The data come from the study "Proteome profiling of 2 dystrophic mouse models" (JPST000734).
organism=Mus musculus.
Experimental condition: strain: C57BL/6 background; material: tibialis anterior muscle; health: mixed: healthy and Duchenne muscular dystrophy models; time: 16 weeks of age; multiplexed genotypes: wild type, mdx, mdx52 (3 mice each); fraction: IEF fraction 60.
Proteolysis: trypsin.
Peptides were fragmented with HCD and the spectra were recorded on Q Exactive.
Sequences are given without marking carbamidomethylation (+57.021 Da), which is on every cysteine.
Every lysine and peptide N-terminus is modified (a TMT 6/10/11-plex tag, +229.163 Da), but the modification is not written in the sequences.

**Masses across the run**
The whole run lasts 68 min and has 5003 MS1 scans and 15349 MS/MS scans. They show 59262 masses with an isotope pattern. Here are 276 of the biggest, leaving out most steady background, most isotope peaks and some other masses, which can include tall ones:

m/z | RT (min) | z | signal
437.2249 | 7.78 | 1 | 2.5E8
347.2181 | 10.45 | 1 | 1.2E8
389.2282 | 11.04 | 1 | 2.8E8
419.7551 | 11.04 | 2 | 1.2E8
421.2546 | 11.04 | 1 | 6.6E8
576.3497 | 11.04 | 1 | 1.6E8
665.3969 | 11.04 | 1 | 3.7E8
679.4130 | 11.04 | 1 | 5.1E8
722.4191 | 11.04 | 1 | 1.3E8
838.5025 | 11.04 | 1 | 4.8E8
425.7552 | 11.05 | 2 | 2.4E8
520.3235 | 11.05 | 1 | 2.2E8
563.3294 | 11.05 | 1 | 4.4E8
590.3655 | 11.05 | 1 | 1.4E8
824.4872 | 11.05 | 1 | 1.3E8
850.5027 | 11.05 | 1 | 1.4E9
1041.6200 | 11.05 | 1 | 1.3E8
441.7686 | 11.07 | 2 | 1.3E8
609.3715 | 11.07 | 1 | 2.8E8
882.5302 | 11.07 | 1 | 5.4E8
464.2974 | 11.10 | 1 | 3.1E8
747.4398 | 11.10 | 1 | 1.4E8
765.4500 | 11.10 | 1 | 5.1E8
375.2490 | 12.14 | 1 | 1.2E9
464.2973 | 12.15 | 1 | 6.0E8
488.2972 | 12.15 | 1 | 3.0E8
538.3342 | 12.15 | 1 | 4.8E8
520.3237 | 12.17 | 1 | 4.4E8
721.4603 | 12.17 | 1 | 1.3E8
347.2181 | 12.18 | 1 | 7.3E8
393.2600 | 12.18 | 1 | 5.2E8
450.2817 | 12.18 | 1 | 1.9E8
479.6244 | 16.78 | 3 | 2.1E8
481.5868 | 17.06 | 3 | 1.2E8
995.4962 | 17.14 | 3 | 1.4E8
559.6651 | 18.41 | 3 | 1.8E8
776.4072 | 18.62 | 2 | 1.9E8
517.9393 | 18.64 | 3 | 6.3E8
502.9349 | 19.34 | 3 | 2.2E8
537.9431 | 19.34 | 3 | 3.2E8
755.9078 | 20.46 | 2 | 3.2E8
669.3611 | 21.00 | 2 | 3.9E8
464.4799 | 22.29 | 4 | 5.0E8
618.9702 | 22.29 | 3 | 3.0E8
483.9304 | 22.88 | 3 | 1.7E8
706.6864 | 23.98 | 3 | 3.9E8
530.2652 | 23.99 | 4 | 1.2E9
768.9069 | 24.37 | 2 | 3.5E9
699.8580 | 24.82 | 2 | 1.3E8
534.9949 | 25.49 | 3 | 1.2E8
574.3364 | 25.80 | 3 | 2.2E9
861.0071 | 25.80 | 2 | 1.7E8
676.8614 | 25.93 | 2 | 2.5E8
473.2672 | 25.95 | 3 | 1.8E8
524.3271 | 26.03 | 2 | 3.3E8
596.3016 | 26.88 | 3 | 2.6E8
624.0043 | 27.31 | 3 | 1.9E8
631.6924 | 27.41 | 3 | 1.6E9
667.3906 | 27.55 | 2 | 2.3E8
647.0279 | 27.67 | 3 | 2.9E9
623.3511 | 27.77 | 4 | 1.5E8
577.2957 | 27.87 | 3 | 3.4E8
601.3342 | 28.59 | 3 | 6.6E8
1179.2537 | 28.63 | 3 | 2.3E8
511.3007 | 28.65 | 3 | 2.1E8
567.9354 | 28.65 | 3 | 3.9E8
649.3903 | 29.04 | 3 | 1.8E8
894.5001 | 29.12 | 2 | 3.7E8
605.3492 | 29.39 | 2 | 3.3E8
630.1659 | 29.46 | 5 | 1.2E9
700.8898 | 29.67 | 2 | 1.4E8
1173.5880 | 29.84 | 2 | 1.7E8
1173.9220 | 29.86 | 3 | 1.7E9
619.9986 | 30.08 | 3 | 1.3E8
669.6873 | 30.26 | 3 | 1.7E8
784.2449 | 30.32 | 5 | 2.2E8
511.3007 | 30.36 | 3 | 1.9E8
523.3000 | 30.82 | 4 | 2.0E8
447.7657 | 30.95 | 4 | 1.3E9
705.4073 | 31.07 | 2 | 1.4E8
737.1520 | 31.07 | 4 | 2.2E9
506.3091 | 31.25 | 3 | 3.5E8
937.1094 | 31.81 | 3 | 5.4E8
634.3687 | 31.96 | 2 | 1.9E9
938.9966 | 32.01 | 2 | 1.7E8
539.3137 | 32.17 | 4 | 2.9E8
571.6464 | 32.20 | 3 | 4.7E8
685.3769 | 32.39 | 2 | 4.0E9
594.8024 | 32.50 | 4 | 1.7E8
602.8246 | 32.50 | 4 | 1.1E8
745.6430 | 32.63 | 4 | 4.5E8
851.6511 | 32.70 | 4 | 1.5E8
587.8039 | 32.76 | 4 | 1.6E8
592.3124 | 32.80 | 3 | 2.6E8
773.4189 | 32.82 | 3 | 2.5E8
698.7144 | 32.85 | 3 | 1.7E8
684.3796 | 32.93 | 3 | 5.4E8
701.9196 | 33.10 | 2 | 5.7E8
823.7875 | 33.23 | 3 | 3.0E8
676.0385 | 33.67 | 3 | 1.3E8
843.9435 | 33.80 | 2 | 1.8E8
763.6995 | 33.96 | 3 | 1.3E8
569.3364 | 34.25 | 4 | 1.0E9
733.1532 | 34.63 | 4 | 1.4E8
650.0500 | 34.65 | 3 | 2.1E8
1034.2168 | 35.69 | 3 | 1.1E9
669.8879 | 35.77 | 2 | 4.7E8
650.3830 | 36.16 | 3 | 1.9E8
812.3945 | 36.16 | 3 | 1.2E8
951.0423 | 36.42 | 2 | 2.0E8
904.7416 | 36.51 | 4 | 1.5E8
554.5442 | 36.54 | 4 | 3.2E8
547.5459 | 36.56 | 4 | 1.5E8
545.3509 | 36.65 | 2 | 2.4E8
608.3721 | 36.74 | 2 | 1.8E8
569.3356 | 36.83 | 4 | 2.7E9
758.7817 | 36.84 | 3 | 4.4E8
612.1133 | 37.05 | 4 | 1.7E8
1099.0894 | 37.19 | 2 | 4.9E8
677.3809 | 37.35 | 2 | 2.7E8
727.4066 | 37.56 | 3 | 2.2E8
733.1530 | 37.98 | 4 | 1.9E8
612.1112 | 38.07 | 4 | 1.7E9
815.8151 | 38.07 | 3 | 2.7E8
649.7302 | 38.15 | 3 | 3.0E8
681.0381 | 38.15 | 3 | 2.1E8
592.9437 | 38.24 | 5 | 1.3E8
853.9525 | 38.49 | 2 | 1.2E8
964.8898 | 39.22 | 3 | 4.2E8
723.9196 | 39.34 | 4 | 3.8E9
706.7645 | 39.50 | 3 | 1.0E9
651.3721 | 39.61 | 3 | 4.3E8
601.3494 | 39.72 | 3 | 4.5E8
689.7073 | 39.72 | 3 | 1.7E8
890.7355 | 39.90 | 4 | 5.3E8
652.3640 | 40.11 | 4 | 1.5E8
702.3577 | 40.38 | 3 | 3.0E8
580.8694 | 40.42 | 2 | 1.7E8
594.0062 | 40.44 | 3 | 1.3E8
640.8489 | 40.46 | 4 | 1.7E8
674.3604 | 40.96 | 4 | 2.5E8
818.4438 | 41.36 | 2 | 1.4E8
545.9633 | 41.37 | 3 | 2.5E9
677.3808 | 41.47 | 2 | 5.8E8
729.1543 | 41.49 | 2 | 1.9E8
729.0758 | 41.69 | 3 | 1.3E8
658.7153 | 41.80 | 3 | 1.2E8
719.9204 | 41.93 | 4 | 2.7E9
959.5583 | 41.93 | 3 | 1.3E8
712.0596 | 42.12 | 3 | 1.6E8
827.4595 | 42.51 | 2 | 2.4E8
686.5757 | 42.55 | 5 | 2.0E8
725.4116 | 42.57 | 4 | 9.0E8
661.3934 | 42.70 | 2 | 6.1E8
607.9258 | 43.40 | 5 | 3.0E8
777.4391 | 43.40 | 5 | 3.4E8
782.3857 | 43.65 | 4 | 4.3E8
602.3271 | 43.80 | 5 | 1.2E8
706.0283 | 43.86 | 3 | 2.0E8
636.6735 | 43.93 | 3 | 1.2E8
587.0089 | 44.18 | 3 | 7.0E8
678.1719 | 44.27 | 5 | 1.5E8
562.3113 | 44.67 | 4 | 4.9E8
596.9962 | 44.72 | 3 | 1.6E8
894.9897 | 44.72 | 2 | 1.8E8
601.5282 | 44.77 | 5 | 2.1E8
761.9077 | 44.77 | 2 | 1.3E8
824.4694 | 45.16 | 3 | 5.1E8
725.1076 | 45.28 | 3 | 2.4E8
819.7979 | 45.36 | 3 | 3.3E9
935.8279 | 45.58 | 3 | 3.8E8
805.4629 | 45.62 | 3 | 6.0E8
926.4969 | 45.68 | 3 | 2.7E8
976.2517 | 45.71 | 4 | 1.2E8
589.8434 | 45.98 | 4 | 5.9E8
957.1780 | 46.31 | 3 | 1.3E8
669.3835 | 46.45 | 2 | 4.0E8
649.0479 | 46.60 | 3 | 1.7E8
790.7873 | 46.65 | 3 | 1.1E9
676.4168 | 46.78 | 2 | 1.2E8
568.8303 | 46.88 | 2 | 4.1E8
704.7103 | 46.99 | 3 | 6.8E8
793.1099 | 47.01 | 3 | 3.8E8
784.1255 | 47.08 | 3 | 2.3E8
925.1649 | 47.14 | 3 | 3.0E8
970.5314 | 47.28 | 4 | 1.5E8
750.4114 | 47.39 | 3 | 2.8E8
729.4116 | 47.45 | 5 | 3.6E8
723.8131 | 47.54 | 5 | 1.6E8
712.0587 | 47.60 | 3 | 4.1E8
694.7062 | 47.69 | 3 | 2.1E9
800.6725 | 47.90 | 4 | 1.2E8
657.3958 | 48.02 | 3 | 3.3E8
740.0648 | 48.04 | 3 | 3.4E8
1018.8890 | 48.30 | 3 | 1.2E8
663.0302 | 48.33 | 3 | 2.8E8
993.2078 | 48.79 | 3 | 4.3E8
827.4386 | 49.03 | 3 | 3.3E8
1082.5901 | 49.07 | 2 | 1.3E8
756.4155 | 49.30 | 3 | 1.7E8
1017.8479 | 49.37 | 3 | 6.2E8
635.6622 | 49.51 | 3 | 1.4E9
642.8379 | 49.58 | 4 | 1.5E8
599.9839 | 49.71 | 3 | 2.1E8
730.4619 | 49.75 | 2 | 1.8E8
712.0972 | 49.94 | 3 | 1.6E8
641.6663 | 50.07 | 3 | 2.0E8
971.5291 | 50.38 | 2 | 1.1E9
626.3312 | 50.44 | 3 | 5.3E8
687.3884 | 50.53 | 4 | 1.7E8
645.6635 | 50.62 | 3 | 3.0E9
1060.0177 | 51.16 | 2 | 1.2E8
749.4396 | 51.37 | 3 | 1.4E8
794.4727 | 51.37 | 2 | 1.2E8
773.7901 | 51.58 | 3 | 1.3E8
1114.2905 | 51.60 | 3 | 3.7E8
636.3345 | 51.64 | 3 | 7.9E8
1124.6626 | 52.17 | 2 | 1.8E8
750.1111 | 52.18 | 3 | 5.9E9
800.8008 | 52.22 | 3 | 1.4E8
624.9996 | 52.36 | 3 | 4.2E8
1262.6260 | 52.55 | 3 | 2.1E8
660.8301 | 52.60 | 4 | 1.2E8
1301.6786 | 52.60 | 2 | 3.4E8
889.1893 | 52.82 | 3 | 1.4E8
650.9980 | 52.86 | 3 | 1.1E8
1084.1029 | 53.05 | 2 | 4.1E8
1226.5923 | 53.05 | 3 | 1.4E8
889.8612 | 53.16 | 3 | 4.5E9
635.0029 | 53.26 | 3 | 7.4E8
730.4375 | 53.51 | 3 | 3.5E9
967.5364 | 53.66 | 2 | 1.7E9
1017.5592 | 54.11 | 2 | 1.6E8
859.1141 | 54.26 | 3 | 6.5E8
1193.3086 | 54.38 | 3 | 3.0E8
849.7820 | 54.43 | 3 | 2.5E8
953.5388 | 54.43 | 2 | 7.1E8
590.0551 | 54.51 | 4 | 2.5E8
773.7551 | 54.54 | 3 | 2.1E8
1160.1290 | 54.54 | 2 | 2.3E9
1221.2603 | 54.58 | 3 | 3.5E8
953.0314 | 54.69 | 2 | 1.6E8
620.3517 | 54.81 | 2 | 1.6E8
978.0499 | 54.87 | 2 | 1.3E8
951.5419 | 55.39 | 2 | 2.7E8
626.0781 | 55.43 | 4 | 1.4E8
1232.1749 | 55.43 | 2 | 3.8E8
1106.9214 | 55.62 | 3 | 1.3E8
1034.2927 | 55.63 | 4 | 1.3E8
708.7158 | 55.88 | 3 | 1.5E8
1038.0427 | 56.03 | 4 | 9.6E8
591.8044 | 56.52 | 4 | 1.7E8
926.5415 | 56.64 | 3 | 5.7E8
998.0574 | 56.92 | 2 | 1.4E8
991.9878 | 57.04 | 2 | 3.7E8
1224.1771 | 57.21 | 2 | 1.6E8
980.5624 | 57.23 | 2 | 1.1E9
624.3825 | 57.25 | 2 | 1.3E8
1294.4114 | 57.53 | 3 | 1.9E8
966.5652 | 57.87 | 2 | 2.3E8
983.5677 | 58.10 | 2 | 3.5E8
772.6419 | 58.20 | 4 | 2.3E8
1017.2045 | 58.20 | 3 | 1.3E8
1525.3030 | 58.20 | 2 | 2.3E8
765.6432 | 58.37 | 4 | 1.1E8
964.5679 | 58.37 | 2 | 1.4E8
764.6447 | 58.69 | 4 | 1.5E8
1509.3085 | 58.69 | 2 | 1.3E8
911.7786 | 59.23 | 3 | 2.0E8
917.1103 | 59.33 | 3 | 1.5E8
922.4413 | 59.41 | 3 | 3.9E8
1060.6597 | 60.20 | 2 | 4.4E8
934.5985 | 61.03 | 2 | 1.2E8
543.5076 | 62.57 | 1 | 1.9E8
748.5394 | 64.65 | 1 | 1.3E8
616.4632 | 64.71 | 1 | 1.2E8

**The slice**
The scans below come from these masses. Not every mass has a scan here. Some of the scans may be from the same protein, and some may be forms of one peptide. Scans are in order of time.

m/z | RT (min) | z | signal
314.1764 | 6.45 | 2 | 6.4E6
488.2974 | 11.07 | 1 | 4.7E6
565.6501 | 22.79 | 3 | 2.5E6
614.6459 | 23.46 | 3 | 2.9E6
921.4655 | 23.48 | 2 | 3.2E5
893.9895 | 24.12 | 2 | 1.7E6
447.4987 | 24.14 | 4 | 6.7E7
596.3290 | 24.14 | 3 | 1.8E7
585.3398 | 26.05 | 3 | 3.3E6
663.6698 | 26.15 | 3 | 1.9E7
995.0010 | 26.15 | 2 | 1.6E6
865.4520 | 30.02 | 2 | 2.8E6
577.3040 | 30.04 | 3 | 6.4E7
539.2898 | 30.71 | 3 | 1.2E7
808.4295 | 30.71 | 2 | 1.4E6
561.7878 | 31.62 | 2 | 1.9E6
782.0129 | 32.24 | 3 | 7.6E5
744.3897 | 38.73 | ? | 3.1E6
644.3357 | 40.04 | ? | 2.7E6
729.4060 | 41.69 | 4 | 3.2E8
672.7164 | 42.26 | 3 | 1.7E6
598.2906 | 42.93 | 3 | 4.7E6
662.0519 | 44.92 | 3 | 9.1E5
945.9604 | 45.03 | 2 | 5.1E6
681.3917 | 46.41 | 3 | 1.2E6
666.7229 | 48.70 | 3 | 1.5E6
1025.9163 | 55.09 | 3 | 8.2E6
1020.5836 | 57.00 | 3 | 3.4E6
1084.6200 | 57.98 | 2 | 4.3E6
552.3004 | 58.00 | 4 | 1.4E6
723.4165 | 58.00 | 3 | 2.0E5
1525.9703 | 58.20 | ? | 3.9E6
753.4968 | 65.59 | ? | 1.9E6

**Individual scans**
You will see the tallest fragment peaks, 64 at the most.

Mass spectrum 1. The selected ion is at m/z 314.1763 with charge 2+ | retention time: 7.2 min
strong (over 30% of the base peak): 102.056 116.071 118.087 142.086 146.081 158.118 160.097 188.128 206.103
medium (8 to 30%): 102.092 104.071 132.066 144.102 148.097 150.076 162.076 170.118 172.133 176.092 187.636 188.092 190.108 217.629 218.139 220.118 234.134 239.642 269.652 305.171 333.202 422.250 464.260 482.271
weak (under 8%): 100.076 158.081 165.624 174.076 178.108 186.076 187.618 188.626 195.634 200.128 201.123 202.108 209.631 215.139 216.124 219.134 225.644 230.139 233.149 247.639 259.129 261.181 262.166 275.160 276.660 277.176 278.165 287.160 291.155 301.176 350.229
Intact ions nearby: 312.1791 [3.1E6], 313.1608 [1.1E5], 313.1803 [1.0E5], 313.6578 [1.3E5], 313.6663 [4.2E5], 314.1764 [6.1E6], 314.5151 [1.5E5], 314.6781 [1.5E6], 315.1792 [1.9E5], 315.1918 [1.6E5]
Ranked matches: unknown

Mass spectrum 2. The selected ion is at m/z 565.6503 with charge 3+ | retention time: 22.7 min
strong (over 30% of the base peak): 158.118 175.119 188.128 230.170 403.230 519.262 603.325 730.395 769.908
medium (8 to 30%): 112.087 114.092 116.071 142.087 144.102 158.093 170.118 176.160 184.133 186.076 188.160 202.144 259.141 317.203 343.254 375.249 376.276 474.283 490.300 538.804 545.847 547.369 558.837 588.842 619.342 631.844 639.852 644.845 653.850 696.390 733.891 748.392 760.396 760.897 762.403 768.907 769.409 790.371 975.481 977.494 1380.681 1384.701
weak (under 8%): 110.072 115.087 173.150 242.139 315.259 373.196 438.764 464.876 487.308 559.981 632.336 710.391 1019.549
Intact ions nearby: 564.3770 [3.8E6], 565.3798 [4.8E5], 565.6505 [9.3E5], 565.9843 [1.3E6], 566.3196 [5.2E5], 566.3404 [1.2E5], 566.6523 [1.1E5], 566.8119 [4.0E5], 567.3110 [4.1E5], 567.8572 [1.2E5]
Ranked matches:
* SSDKAEETLTR	near certain
Explained peaks: 175.119 -> y1+; 230.170 -> intact tag; 519.262 -> b3+; 603.325 -> b7++; 588.842 -> y8++; 653.850 -> b8++; 538.804 -> b6++; 158.093 -> y1-NH3+; 644.845 -> b8-H2O++; 490.300 -> y4+; 619.342 -> y5+; 474.283 -> b5++; 112.087 -> imm(R-NH3); 259.141 -> y2-NH3+; 748.392 -> y6+; 317.203 -> b1+; 710.391 -> b9++; 559.981 -> precursor-NH3+++; 438.764 -> b4++

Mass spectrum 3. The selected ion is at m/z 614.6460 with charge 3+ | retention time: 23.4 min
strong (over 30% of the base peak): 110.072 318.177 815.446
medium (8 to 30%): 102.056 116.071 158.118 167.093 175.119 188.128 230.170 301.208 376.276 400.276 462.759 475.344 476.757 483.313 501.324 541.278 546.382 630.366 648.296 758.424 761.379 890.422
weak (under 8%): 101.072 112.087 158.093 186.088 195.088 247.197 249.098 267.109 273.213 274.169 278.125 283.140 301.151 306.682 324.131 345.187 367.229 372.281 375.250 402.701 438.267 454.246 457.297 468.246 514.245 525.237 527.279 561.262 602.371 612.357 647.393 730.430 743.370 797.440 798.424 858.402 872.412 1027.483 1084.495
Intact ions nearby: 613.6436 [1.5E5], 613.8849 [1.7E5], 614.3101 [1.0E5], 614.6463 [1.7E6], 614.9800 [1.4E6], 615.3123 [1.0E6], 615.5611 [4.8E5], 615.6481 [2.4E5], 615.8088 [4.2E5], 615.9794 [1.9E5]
Ranked matches:
* AVTEQGHELSNEE(me)R	very likely
Explained peaks: 110.072 -> imm(H); 318.177 -> y2+; 815.446 -> b6+; 890.422 -> y7+; 630.366 -> b4+; 230.170 -> intact tag; 761.379 -> y6+; 400.276 -> b2+; 301.208 -> b1+; 758.424 -> b5+; 175.119 -> y1+; 501.324 -> b3+; 648.296 -> y5+; 167.093 -> int(GH-CO); 541.278 -> b8++; 476.757 -> b7++; 483.313 -> b3-H2O+; 102.056 -> imm(E); 195.088 -> int(GH); 267.109 -> int(HE); 158.093 -> y1-NH3+; 602.371 -> a4+; 273.213 -> a1+; 301.151 -> y2-NH3+; 872.412 -> y7-H2O+; 372.281 -> a2+; 249.098 -> int(HE-H2O); 730.430 -> a5+; 101.072 -> imm(Q); 112.087 -> imm(R-NH3); 1084.495 -> y9+; 324.131 -> int(GHE); 561.262 -> y4+; 514.245 -> y8++; 797.440 -> b6-H2O+; 1027.483 -> y8+; 612.357 -> b4-H2O+; 186.088 -> int(QG); 798.424 -> b6-NH3+; 468.246 -> b7-NH3++; 743.370 -> y6-H2O+

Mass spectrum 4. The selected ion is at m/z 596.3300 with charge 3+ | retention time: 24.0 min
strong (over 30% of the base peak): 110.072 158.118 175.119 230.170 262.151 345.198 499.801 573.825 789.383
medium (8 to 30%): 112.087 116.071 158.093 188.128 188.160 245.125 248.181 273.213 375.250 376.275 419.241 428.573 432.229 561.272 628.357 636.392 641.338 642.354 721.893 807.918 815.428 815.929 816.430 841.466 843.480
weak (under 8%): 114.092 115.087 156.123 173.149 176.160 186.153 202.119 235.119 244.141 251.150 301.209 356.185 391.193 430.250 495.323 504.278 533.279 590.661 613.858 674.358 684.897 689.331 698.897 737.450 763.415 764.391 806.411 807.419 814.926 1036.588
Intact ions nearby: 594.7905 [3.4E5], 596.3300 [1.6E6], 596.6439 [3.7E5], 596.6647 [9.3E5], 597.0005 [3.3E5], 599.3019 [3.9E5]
Ranked matches:
* DSELDKHLESR	near certain
Explained peaks: 262.151 -> y2+; 230.170 -> intact tag; 499.801 -> y6++; 789.383 -> b5+; 175.119 -> y1+; 110.072 -> imm(H); 345.198 -> b1+; 573.825 -> b6++; 642.354 -> b7++; 561.272 -> b3+; 158.093 -> y1-NH3+; 721.893 -> y10++; 245.125 -> y2-NH3+; 432.229 -> b2+; 112.087 -> imm(R-NH3); 641.338 -> y5+; 674.358 -> b4+; 763.415 -> b9++; 533.279 -> a3+; 613.858 -> y8++; 495.323 -> int(KH); 698.897 -> b8++; 504.278 -> y4+; 737.450 -> int(KHLE); 391.193 -> y3+; 251.150 -> int(HL); 244.141 -> y2-H2O+

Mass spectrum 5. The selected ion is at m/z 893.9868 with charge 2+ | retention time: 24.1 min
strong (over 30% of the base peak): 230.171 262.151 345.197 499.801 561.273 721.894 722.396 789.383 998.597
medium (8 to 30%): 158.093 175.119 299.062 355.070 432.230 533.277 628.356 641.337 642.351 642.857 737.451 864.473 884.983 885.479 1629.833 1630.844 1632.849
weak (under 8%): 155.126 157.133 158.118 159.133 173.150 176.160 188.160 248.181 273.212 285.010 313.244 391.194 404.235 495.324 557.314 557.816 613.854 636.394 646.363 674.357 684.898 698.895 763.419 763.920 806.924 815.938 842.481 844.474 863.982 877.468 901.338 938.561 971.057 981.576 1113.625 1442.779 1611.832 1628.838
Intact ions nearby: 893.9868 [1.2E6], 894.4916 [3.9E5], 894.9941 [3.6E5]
The same neutral mass as scan 4, at another charge and at about the same time. Recurring here: that scan's b9++, y1+, y2+, y3+, y5+, y6++, y8++ and y10++.
Ranked matches:
* DSELDKHLESR	near certain
Explained peaks: 262.151 -> y2+; 789.383 -> b5+; 230.171 -> intact tag; 499.801 -> y6++; 998.597 -> y6+; 722.396 -> y10++ iso1; 345.197 -> b1+; 721.894 -> y10++; 561.273 -> b3+; 885.479 -> precursor-NH3++; 175.119 -> y1+; 884.983 -> precursor-H2O++; 533.277 -> a3+; 641.337 -> y5+; 642.857 -> b7++ iso1; 642.351 -> b7++; 432.230 -> b2+; 158.093 -> y1-NH3+; 737.451 -> int(KHLE); 1442.779 -> y10+; 495.324 -> int(KH); 763.920 -> b9++ iso1; 613.854 -> y8++; 698.895 -> b8++; 674.357 -> b4+; 391.194 -> y3+; 557.816 -> y7++ iso1; 763.419 -> b9++; 646.363 -> a4+; 981.576 -> y6-NH3+; 1113.625 -> y7+; 557.314 -> y7++; 404.235 -> a2+

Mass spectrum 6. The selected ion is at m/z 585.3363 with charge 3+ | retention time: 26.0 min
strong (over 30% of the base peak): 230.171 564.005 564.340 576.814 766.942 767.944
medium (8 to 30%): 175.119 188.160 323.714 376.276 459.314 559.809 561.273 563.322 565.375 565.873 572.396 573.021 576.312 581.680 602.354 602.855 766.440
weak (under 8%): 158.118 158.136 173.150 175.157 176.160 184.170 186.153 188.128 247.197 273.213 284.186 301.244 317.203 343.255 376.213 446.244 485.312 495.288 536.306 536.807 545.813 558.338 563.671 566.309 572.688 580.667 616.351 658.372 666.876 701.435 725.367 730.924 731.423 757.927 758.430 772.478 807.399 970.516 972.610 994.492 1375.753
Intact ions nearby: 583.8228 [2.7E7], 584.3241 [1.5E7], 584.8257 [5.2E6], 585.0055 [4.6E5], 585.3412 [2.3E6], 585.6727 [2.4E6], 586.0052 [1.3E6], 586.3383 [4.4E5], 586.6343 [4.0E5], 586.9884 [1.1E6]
Ranked matches:
* SEDKAEIM(ox)K	very likely
Explained peaks: 564.340 -> precursor-CH4SO+++ iso1; 230.171 -> intact tag; 564.005 -> precursor-CH4SO+++; 561.273 -> b3+; 559.809 -> b6++; 459.314 -> y2-CH4SO+; 376.276 -> y1+; 572.396 -> y3-CH4SO+; 616.351 -> b7++; 495.288 -> b5++; 446.244 -> b2+; 772.478 -> y5-CH4SO+; 317.203 -> b1+

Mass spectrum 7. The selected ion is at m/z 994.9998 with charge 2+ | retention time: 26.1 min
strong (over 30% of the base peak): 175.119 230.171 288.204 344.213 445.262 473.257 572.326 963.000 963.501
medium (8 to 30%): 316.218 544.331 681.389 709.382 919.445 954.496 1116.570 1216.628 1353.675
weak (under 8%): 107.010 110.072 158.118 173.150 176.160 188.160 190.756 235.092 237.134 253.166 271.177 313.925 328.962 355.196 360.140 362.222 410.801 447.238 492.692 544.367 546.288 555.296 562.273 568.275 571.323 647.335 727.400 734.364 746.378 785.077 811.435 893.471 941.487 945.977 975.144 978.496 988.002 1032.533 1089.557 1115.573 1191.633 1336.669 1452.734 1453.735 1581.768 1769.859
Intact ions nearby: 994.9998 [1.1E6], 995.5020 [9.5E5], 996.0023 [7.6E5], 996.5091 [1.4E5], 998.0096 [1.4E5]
Ranked matches:
* NEVHTM(ox)LGQSTEEIR	near certain
Explained peaks: 473.257 -> b2+; 963.501 -> precursor-CH4SO++ iso1; 963.000 -> precursor-CH4SO++; 572.326 -> b3+; 344.213 -> b1+; 230.171 -> intact tag; 288.204 -> y2+; 175.119 -> y1+; 445.262 -> a2+; 544.331 -> a3+; 709.382 -> b4+; 919.445 -> y8+; 1353.675 -> y12-CH4SO+; 681.389 -> a4+; 316.218 -> a1+; 1115.573 -> y10-CH4SO+; 546.288 -> y4+; 271.177 -> y2-NH3+; 893.471 -> b6-CH4SO+; 734.364 -> y6+; 1032.533 -> y9+; 110.072 -> imm(H); 555.296 -> b3-NH3+; 647.335 -> y5+; 1191.633 -> b9-CH4SO+; 237.134 -> int(VH); 360.140 -> int(TEE)

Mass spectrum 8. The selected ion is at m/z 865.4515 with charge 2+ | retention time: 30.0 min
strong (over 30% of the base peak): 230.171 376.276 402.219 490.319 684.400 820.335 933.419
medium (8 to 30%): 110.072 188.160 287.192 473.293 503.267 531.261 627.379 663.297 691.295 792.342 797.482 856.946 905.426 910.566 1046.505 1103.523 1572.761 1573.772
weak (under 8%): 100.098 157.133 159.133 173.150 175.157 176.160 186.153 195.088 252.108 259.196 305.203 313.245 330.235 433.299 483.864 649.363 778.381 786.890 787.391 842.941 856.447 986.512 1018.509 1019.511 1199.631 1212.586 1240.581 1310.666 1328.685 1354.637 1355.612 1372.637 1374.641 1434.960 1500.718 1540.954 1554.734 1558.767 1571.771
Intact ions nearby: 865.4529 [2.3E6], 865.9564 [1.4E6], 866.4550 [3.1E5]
Ranked matches:
* GDECELLGHNK	near certain
Explained peaks: 230.171 -> intact tag; 402.219 -> b2+; 490.319 -> y2+; 820.335 -> b5+; 684.400 -> y4+; 933.419 -> b6+; 376.276 -> y1+; 627.379 -> y3+; 1046.505 -> b7+; 1103.523 -> b8+; 531.261 -> b3+; 110.072 -> imm(H); 792.342 -> a5+; 797.482 -> y5+; 905.426 -> a6+; 287.192 -> b1+; 691.295 -> b4+; 910.566 -> y6+; 856.946 -> precursor-NH3++; 473.293 -> y2-NH3+; 663.297 -> a4+; 503.267 -> a3+; 1212.586 -> a9+; 1240.581 -> b9+; 1199.631 -> y8+; 195.088 -> int(GH); 1354.637 -> b10+; 856.447 -> precursor-H2O++; 259.196 -> a1+; 1328.685 -> y9+; 252.108 -> int(HN); 1310.666 -> y9-H2O+; 1019.511 -> a7+ iso1; 1018.509 -> a7+

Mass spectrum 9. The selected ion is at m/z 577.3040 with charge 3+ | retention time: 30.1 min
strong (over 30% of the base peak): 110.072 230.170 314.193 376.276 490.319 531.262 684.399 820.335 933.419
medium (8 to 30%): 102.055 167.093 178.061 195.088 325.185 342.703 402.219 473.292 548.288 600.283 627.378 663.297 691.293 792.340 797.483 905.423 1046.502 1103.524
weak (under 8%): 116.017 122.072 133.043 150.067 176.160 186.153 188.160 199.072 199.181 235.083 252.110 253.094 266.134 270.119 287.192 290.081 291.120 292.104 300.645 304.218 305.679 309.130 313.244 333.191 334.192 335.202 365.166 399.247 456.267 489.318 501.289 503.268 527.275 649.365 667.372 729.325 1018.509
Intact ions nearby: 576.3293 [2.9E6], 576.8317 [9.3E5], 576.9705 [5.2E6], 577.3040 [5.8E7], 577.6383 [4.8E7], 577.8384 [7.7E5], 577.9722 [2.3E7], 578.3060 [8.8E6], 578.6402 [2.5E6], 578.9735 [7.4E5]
Same neutral mass as scan 8, in a different charge state and at about the same time. The peaks in common include scan 8's b6+, b7+, b8+, y1+, y2+, y3+, y4+ and y5+.
Ranked matches:
* GDECELLGHNK	near certain
Explained peaks: 490.319 -> y2+; 820.335 -> b5+; 110.072 -> imm(H); 230.170 -> intact tag; 376.276 -> y1+; 684.399 -> y4+; 933.419 -> b6+; 314.193 -> y3++; 531.262 -> b3+; 195.088 -> int(GH); 691.293 -> b4+; 402.219 -> b2+; 792.340 -> a5+; 473.292 -> y2-NH3+; 102.055 -> imm(E); 167.093 -> int(GH-CO); 627.378 -> y3+; 905.423 -> a6+; 1103.524 -> b8+; 342.703 -> y4++; 1046.502 -> b7+; 797.483 -> y5+; 663.297 -> a4+; 133.043 -> imm(C(cam)); 252.110 -> int(HN); 503.268 -> a3+; 290.081 -> int(EC); 287.192 -> b1+; 399.247 -> y5++; 667.372 -> y4-NH3+; 305.679 -> y3-NH3++; 1018.509 -> a7+; 334.192 -> y4-NH3++; 309.130 -> int(GHN)

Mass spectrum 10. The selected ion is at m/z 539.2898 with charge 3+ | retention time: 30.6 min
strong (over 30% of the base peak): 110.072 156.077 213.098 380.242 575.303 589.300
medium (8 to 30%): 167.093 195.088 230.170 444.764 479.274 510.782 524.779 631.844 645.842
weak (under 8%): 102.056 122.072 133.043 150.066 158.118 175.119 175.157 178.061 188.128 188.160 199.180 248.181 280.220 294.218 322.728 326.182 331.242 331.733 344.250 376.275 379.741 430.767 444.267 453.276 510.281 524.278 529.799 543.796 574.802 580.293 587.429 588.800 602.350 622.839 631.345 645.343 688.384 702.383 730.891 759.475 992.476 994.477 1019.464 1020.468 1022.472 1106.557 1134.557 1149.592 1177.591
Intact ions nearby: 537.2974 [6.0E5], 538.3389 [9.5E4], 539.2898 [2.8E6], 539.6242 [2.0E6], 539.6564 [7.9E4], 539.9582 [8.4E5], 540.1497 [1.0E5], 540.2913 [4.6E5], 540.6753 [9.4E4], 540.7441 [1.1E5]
Ranked matches:
* KGDECELLGH	near certain
Explained peaks: 589.300 -> b6++; 156.077 -> y1+; 110.072 -> imm(H); 380.242 -> b3++; 213.098 -> y2+; 645.842 -> b7++; 524.779 -> b5++; 195.088 -> y2-H2O+; 444.764 -> b4++; 230.170 -> intact tag; 1177.591 -> b6+; 102.056 -> imm(E); 326.182 -> y3+; 702.383 -> b8++; 759.475 -> b3+; 1149.592 -> a6+; 580.293 -> b6-H2O++; 294.218 -> b1++; 730.891 -> b9++; 322.728 -> b2++; 133.043 -> imm(C(cam)); 587.429 -> b1+

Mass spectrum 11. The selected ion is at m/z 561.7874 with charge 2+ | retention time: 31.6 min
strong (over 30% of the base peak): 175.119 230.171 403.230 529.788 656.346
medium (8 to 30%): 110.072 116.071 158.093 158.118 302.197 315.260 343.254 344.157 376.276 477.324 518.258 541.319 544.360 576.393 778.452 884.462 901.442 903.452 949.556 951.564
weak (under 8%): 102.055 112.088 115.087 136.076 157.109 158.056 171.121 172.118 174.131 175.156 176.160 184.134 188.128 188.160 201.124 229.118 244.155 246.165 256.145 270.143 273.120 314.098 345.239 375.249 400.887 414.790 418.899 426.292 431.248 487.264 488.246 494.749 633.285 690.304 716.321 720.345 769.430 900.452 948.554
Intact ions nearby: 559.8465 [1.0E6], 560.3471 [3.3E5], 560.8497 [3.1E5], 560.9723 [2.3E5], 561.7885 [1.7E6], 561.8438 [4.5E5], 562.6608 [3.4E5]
Ranked matches:
* LM(ox)DDLDR	near certain
Explained peaks: 175.119 -> y1+; 230.171 -> intact tag; 529.788 -> precursor-CH4SO++; 656.346 -> b4-CH4SO+; 403.230 -> y3+; 541.319 -> b3-CH4SO+; 518.258 -> y4+; 315.260 -> a1+; 158.093 -> y1-NH3+; 343.254 -> b1+; 884.462 -> b6-CH4SO+; 112.088 -> imm(R-NH3); 273.120 -> y2-NH3+; 716.321 -> y6-CH4SO+; 426.292 -> b2-CH4SO+; 720.345 -> b4+; 769.430 -> b5-CH4SO+; 633.285 -> y5+; 157.109 -> y1-H2O+

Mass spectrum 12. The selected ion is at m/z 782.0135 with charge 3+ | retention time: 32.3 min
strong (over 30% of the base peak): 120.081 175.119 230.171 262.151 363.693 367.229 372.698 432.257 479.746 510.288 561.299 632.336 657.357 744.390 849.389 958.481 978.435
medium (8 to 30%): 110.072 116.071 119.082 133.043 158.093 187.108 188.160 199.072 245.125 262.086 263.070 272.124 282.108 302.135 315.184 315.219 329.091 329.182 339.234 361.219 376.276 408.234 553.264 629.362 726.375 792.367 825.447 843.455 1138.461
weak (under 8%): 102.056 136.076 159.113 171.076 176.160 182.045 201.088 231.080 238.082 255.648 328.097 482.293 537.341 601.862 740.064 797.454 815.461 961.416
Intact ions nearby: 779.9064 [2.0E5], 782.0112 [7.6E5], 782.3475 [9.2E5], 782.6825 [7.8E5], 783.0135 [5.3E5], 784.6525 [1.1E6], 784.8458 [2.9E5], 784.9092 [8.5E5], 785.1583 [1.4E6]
Ranked matches:
* HE(me)FSVDM(ox)TCEGCAEAVSR	very likely
Explained peaks: 510.288 -> b2+; 230.171 -> intact tag; 367.229 -> b1+; 849.389 -> y8+; 479.746 -> b6++; 262.151 -> y2+; 432.257 -> y4+; 744.390 -> b4+; 657.357 -> b3+; 175.119 -> y1+; 363.693 -> b4-H2O++; 372.698 -> b4++; 958.481 -> b6+; 978.435 -> y9+; 632.336 -> y6+; 120.081 -> imm(F); 561.299 -> y5+; 133.043 -> imm(C(cam)); 263.070 -> int(DM(ox)); 726.375 -> b4-H2O+; 843.455 -> b5+; 329.182 -> b3++; 339.234 -> a1+; 110.072 -> imm(H); 792.367 -> y7+; 629.362 -> a3+; 158.093 -> y1-NH3+; 245.125 -> y2-NH3+; 825.447 -> b5-H2O+; 262.086 -> int(TC); 1138.461 -> y10+; 272.124 -> int(AEA); 187.108 -> int(SV); 553.264 -> b7++; 361.219 -> y3+; 302.135 -> int(SVD); 159.113 -> int(SV-CO); 482.293 -> a2+; 255.648 -> b2++; 201.088 -> int(AE); 102.056 -> imm(E); 815.461 -> a5+

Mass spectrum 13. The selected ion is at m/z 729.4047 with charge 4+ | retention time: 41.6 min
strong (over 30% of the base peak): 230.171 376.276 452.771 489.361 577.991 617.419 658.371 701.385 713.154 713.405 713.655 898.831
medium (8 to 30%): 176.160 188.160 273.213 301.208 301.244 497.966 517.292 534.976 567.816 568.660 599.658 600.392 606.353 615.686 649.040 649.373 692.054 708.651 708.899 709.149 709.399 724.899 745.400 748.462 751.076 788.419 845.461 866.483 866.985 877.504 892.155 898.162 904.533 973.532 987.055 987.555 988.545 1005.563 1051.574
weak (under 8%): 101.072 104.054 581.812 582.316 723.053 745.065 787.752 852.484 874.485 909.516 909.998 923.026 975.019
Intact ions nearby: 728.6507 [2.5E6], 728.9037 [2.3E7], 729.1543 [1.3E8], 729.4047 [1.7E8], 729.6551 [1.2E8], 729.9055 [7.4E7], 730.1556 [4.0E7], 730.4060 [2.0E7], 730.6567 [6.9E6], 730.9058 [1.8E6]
Ranked matches:
* AMKDEEKM(ox)ELQEMQLK as its M+1 isotope	very likely
Explained peaks: 376.276 -> y1+; 230.171 -> intact tag; 489.361 -> y2+; 452.771 -> b4++; 713.655 -> precursor-CH4SO++++ iso2; 713.405 -> precursor-CH4SO++++ iso1; 713.154 -> precursor-CH4SO++++; 617.419 -> y3+; 748.462 -> y4+; 600.392 -> y3-NH3+; 877.504 -> y5+; 301.208 -> b1+; 1005.563 -> y6+; 987.555 -> y6-H2O+; 517.292 -> b5++; 273.213 -> a1+; 904.533 -> b4+; 724.899 -> precursor-NH3++++; 101.072 -> imm(Q); 582.316 -> b6++ iso1; 581.812 -> b6++; 104.054 -> imm(M)

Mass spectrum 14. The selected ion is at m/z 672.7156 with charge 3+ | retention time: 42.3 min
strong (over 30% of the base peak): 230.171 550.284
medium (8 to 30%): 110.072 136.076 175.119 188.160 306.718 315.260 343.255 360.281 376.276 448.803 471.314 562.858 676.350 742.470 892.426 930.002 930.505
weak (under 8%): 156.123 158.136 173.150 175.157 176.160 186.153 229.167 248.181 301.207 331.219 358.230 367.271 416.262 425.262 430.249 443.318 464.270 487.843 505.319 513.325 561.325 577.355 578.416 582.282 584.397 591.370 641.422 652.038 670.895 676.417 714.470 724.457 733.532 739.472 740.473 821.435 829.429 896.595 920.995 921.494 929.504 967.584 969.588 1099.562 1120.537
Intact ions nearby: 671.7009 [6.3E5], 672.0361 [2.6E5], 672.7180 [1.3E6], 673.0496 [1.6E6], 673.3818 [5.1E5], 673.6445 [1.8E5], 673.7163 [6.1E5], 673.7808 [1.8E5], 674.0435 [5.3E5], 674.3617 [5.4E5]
Ranked matches:
* LW(diox)DTDVEYKK	very likely
Explained peaks: 230.171 -> intact tag; 376.276 -> y1+; 562.858 -> y5++; 892.426 -> b5+; 676.350 -> b3+; 343.255 -> b1+; 315.260 -> a1+; 448.803 -> y3++; 136.076 -> imm(Y); 670.895 -> y7++; 561.325 -> b2+; 513.325 -> y4++; 1120.537 -> b7+; 733.532 -> y2+; 367.271 -> y2++; 896.595 -> y3+

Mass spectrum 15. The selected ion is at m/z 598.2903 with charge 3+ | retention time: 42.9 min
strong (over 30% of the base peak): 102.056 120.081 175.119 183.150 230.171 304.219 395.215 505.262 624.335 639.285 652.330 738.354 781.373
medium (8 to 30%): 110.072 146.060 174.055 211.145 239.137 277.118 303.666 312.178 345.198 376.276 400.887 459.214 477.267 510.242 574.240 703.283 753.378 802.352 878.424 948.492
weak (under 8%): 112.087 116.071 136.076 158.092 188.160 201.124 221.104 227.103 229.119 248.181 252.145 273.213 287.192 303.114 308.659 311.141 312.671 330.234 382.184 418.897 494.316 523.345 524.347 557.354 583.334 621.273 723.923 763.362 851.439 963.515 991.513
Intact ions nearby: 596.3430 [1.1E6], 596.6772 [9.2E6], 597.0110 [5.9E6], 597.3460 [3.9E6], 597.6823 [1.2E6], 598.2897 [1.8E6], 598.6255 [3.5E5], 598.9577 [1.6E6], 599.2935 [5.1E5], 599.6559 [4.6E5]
Ranked matches:
* GW(diox)FEPIVEDM(ox)HR	very likely
Explained peaks: 781.373 -> b4+; 505.262 -> b2+; 120.081 -> imm(F); 183.150 -> int(PI-CO); 652.330 -> b3+; 738.354 -> y6-CH4SO+; 175.119 -> y1+; 624.335 -> a3+; 395.215 -> y3-CH4SO+; 230.171 -> intact tag; 639.285 -> y5-CH4SO+; 102.056 -> imm(E); 477.267 -> a2+; 753.378 -> a4+; 110.072 -> imm(H); 211.145 -> int(PI); 510.242 -> y4-CH4SO+; 802.352 -> y6+; 703.283 -> y5+; 312.178 -> y2+; 948.492 -> y8-CH4SO+; 277.118 -> int(FE); 459.214 -> y3+; 574.240 -> y4+; 878.424 -> b5+; 851.439 -> y7-CH4SO+; 287.192 -> b1+; 158.092 -> y1-NH3+; 227.103 -> int(EP); 201.124 -> int(VE-CO); 763.362 -> b4-H2O+; 963.515 -> a6+; 991.513 -> b6+; 229.119 -> int(VE); 112.087 -> imm(R-NH3)

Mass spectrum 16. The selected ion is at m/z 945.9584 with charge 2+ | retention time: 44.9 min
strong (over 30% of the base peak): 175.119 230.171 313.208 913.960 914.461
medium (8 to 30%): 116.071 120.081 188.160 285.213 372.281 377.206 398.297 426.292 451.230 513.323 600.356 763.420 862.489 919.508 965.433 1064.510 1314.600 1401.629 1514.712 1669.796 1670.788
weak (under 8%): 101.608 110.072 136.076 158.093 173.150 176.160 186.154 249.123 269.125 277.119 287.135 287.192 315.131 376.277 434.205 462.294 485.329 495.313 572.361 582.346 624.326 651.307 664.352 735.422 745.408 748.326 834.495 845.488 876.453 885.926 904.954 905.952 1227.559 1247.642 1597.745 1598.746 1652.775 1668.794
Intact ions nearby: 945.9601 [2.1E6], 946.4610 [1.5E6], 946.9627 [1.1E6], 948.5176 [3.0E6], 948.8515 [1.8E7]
Ranked matches:
* M(ox)ISSYVGE(me)NAEFER	very likely
Explained peaks: 914.461 -> precursor-CH4SO++ iso1; 230.171 -> intact tag; 913.960 -> precursor-CH4SO++; 175.119 -> y1+; 426.292 -> b2-CH4SO+; 763.420 -> b5-CH4SO+; 451.230 -> y3+; 862.489 -> b6-CH4SO+; 600.356 -> b4-CH4SO+; 965.433 -> y8+; 513.323 -> b3-CH4SO+; 1401.629 -> y12+; 919.508 -> b7-CH4SO+; 377.206 -> b1+; 1514.712 -> y13+; 120.081 -> imm(F); 1314.600 -> y11+; 1064.510 -> y9+; 158.093 -> y1-NH3+; 136.076 -> imm(Y); 315.131 -> int(GE(me)N); 434.205 -> y3-NH3+; 651.307 -> y5+; 287.135 -> y2-NH3+; 462.294 -> a2+; 748.326 -> y6-NH3+; 1227.559 -> y10+; 1247.642 -> b10-CH4SO+; 664.352 -> b4+

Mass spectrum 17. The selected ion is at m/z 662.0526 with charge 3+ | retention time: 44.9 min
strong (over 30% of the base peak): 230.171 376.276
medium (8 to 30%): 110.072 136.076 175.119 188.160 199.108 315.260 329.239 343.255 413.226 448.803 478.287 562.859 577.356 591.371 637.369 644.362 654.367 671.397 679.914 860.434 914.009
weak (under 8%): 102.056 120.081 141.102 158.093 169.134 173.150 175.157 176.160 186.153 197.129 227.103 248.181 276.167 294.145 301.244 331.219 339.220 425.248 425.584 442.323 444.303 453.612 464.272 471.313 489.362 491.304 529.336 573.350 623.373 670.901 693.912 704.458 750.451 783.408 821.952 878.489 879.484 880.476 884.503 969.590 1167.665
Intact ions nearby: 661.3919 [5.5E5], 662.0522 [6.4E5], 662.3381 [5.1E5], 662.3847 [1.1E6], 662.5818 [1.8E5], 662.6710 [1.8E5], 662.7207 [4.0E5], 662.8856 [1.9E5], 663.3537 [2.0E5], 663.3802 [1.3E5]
Compared with scan 14, this peptide measures about 31.99 Da lighter. Recurring here: that scan's b1+, y1+, y3++, y5++ and y7++. Shifted by that mass: scan 14's b2+ to 529.336, b3+ to 644.362, b5+ to 860.434.
Ranked matches:
* LWDTDVEYKK	near certain
Explained peaks: 230.171 -> intact tag; 376.276 -> y1+; 343.255 -> b1+; 315.260 -> a1+; 644.362 -> b3+; 562.859 -> y5++; 448.803 -> y3++; 860.434 -> b5+; 136.076 -> imm(Y); 671.397 -> y7++ iso1; 102.056 -> imm(E); 670.901 -> y7++; 529.336 -> b2+

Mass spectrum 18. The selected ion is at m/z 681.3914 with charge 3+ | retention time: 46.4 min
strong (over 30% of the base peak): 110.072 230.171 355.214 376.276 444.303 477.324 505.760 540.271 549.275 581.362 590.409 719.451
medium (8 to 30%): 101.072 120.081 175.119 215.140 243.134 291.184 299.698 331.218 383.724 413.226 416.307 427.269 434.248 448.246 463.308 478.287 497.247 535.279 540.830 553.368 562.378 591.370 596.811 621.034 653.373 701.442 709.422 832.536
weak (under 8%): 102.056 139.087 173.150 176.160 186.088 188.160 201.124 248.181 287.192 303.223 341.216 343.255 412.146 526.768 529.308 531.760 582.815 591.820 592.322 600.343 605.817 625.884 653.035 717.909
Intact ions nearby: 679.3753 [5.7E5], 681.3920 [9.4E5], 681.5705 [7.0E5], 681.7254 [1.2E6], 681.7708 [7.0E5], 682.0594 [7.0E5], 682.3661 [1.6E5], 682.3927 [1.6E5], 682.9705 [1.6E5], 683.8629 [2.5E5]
Ranked matches:
* TLHQGEDSLLELTK	near certain
Explained peaks: 230.171 -> intact tag; 376.276 -> y1+; 540.271 -> b8-H2O++; 477.324 -> y2+; 581.362 -> b3+; 505.760 -> b7++; 444.303 -> b2+; 590.409 -> y3+; 549.275 -> b8++; 110.072 -> imm(H); 355.214 -> b4++; 719.451 -> y4+; 448.246 -> b6++; 331.218 -> b1+; 383.724 -> b5++; 553.368 -> a3+; 832.536 -> y5+; 596.811 -> b9-H2O++; 101.072 -> imm(Q); 291.184 -> b3++; 497.247 -> b7-NH3++; 709.422 -> b4+; 416.307 -> a2+; 701.442 -> y4-H2O+; 215.140 -> int(LT); 243.134 -> int(LE); 201.124 -> int(SL); 102.056 -> imm(E); 287.192 -> y3-NH3++; 303.223 -> a1+; 605.817 -> b9++; 186.088 -> int(QG)

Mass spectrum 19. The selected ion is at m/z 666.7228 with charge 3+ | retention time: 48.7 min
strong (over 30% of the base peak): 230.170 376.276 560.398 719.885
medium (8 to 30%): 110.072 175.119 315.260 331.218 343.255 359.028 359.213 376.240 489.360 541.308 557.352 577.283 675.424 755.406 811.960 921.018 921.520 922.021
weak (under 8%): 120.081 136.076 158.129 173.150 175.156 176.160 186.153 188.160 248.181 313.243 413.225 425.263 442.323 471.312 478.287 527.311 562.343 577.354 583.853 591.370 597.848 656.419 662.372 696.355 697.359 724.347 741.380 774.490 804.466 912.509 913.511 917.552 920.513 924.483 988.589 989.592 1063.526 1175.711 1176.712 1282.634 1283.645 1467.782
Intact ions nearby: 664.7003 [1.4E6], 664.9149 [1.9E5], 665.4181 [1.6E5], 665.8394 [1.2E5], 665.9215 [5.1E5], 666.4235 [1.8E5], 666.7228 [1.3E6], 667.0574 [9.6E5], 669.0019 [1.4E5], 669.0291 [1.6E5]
Ranked matches:
* EW(diox)FKIEDAIK	very likely
Explained peaks: 230.170 -> intact tag; 376.276 -> y1+; 560.398 -> y3+; 719.885 -> b7++; 675.424 -> y4+; 489.360 -> y2+; 541.308 -> b4++; 359.213 -> b1+; 331.218 -> a1+; 577.283 -> b2+; 755.406 -> b8++; 597.848 -> b5++; 804.466 -> y5+; 120.081 -> imm(F); 917.552 -> y6+; 662.372 -> b6++; 724.347 -> b3+; 696.355 -> a3+

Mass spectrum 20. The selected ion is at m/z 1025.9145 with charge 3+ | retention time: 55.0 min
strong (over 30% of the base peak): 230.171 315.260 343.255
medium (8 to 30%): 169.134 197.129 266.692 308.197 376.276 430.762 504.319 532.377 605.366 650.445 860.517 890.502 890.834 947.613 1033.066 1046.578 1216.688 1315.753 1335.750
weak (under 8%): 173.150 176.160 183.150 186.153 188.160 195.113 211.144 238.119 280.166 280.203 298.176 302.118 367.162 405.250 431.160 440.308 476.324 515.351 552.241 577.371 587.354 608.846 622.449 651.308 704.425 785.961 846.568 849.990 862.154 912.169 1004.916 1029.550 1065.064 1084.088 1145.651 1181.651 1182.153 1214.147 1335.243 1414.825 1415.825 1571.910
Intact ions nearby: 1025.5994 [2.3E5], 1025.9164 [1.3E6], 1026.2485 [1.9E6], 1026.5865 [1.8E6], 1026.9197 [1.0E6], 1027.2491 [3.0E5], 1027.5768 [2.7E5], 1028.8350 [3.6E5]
Ranked matches:
* LPPLPVTPGM(ox)EGAGVVVAVGEGVGDRK	near certain
Explained peaks: 230.171 -> intact tag; 343.255 -> b1+; 315.260 -> a1+; 650.445 -> b4+; 308.197 -> int(PPL); 947.613 -> b7+; 266.692 -> y2++; 532.377 -> y2+; 1033.066 -> y20-CH4SO++; 1046.578 -> y8+; 860.517 -> y6+; 430.762 -> y6++; 376.276 -> y1+; 1216.688 -> y10+; 605.366 -> int(PPLPVT); 1315.753 -> y11+; 197.129 -> int(PV); 504.319 -> int(PPLPV); 169.134 -> int(PV-CO); 622.449 -> a4+; 298.176 -> int(PVT); 440.308 -> b2+; 846.568 -> b6+; 280.166 -> int(PVT-H2O); 849.990 -> y16++; 1145.651 -> y9+; 211.144 -> int(PL); 195.113 -> int(PP); 608.846 -> y10++; 1415.825 -> y12+ iso1; 1414.825 -> y12+; 302.118 -> int(PGM(ox)); 515.351 -> y2-NH3+; 1065.064 -> y20++; 183.150 -> int(PL-CO); 704.425 -> y4+; 405.250 -> int(PPLP); 785.961 -> y14++; 431.160 -> int(PGM(ox)E); 1029.550 -> y8-NH3+

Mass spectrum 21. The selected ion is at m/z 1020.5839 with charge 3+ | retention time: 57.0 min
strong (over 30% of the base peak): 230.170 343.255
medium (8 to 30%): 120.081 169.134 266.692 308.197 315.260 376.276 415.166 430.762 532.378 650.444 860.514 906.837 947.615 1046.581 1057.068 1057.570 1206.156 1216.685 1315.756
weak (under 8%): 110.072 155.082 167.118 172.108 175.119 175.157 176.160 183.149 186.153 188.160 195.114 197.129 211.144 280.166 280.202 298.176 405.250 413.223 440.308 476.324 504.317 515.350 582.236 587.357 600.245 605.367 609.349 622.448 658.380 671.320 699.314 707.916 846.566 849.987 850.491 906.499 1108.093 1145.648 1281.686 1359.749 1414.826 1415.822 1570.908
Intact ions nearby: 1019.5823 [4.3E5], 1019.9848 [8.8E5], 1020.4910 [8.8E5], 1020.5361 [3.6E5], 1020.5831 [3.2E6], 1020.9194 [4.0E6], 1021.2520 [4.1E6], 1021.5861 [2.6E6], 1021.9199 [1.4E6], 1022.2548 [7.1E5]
Compared with scan 20, the neutral mass is about 15.99 Da lighter. Recurring here: that scan's y6+, y6++, y8+, y9+, y10+, y11+, y12+ and y16++. Moved by the same mass, divided by the ion's charge: scan 20's y20++ to 1057.068.
Ranked matches:
* LPPLPVTPGMEGAGVVVAVGEGVGDRK	near certain
Explained peaks: 230.170 -> intact tag; 343.255 -> b1+; 315.260 -> a1+; 650.444 -> b4+; 308.197 -> int(PPL); 1057.570 -> y20++ iso1; 532.378 -> y2+; 266.692 -> y2++; 947.615 -> b7+; 1046.581 -> y8+; 376.276 -> y1+; 860.514 -> y6+; 1057.068 -> y20++; 415.166 -> int(PGME); 169.134 -> int(PV-CO); 1216.685 -> y10+; 1315.756 -> y11+; 430.762 -> y6++; 197.129 -> int(PV); 846.566 -> b6+; 605.367 -> int(PPLPVT); 622.448 -> a4+; 298.176 -> int(PVT); 155.082 -> int(PG); 504.317 -> int(PPLPV); 440.308 -> b2+; 1415.822 -> y12+ iso1; 850.491 -> y16++ iso1; 1145.648 -> y9+; 211.144 -> int(PL); 405.250 -> int(PPLP); 183.149 -> int(PL-CO); 195.114 -> int(PP); 1414.826 -> y12+; 280.166 -> int(PVT-H2O); 658.380 -> y11++; 515.350 -> y2-NH3+; 707.916 -> y12++; 167.118 -> int(PP-CO); 906.499 -> y26+++; 849.987 -> y16++; 1570.908 -> y14+

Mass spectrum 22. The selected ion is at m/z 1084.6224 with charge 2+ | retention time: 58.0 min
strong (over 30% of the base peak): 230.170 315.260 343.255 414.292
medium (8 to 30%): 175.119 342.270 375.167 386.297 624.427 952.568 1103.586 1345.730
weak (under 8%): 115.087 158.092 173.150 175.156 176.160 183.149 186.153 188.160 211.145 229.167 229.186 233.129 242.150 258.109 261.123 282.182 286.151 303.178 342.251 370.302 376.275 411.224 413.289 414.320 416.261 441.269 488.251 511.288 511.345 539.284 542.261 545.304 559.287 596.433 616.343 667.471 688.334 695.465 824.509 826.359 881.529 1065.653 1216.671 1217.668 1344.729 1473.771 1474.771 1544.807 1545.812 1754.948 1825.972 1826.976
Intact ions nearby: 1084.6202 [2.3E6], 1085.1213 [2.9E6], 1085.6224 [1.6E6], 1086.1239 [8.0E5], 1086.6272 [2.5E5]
Ranked matches:
* IAPLAEGALPYNLAELQR	near certain
Explained peaks: 230.170 -> intact tag; 343.255 -> b1+; 414.292 -> b2+; 315.260 -> a1+; 1103.586 -> y9+; 386.297 -> a2+; 624.427 -> b4+; 175.119 -> y1+; 952.568 -> b8+; 1345.730 -> y12+ iso1; 375.167 -> int(PYN); 1344.729 -> y12+; 1065.653 -> b9+; 416.261 -> y3+; 1754.948 -> y16+; 183.149 -> int(PL-CO); 596.433 -> a4+; 695.465 -> b5+; 211.145 -> int(PL); 824.509 -> b6+; 233.129 -> int(PY-CO); 881.529 -> b7+; 282.182 -> int(APL); 1826.976 -> y17+ iso1; 511.345 -> b3+; 488.251 -> int(LPYN); 1474.771 -> y13+ iso1; 1545.812 -> y14+ iso1; 1473.771 -> y13+; 539.284 -> int(PLAEGA); 1217.668 -> y10+ iso1; 258.109 -> int(AEG); 616.343 -> y5+; 1216.671 -> y10+; 667.471 -> a5+; 242.150 -> int(LQ); 1825.972 -> y17+; 411.224 -> int(PLAE); 1544.807 -> y14+; 158.092 -> y1-NH3+; 261.123 -> int(PY); 545.304 -> y4+; 303.178 -> y2+; 559.287 -> int(PYNLA); 286.151 -> y2-NH3+; 688.334 -> int(PYNLAE)

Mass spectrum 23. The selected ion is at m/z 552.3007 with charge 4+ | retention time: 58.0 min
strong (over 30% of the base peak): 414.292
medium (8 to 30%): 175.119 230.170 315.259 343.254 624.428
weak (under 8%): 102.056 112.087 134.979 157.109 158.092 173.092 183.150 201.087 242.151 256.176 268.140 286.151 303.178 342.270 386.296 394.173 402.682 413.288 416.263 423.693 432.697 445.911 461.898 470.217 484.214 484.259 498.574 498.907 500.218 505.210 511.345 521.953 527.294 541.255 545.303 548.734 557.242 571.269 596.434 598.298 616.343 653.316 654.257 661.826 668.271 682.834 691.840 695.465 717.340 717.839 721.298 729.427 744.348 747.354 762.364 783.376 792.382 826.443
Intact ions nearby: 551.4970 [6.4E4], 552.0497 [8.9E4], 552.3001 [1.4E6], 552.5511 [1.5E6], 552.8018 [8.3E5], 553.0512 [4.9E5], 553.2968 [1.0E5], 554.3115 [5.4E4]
Ranked matches: no peptide assigned

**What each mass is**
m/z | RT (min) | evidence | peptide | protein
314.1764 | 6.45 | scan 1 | unknown | -
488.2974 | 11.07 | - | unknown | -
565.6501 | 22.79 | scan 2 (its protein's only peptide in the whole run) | SSDKAEETLTR | Ddx50 (rests on one peptide)
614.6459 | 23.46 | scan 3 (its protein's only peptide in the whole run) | AVTEQGHELSNEE(me)R | Ywhab (rests on one peptide)
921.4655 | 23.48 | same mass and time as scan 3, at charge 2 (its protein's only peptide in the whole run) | AVTEQGHELSNEE(me)R | Ywhab (rests on one peptide)
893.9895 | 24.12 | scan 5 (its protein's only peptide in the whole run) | DSELDKHLESR | Ppm1b (rests on one peptide)
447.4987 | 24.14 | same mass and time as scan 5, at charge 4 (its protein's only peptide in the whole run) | DSELDKHLESR | Ppm1b (rests on one peptide)
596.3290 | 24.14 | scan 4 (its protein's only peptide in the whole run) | DSELDKHLESR | Ppm1b (rests on one peptide)
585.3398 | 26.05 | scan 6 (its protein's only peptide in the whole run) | SEDKAEIM(ox)K | Rbm26 (rests on one peptide)
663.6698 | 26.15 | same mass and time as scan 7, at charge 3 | NEVHTM(ox)LGQSTEEIR | Apoe
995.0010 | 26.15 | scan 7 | NEVHTM(ox)LGQSTEEIR | Apoe
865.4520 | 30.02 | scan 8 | GDECELLGHNK | Tufm
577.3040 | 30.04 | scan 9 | GDECELLGHNK | Tufm
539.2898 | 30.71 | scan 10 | KGDECELLGH | Tufm
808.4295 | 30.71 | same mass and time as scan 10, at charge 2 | KGDECELLGH | Tufm
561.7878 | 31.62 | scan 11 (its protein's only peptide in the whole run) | LM(ox)DDLDR | S100a6 (rests on one peptide)
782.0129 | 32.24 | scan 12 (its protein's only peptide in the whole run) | HE(me)FSVDM(ox)TCEGCAEAVSR | Atox1 (rests on one peptide)
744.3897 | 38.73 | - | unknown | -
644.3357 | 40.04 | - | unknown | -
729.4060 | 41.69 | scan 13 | AMKDEEKM(ox)ELQEMQLK as its M+1 isotope | Tpm2
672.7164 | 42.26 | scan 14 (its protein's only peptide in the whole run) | LW(diox)DTDVEYKK | Tbl2 (rests on one peptide)
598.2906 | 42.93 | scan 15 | GW(diox)FEPIVEDM(ox)HR | Apoe
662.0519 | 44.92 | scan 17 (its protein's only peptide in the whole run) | LWDTDVEYKK | Tbl2 (rests on one peptide)
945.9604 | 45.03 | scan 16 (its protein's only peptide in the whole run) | M(ox)ISSYVGE(me)NAEFER | Oxct1 (rests on one peptide)
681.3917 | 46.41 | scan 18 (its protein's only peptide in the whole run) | TLHQGEDSLLELTK | Hectd4 (rests on one peptide)
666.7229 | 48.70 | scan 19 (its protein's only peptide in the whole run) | EW(diox)FKIEDAIK | Nudt3 (or a close relative) (rests on one peptide)
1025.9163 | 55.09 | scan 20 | LPPLPVTPGM(ox)EGAGVVVAVGEGVGDRK | Vat1
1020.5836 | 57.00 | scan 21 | LPPLPVTPGMEGAGVVVAVGEGVGDRK | Vat1
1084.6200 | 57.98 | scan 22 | IAPLAEGALPYNLAELQR | Slc25a12
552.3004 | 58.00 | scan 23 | unknown | -
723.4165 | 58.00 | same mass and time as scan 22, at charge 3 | IAPLAEGALPYNLAELQR | Slc25a12
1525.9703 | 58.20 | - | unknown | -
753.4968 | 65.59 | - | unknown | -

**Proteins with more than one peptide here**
- Scans 7 and 15: 2 peptides of Apolipoprotein E (Apoe, P08226). These scans cover residues 130-144 and 273-284 of its 311 residues.
- Scans 8, 9 and 10: 2 peptides of Elongation factor Tu, mitochondrial (Tufm, Q8BFR5). These scans cover residues 286-297 of its 452 residues.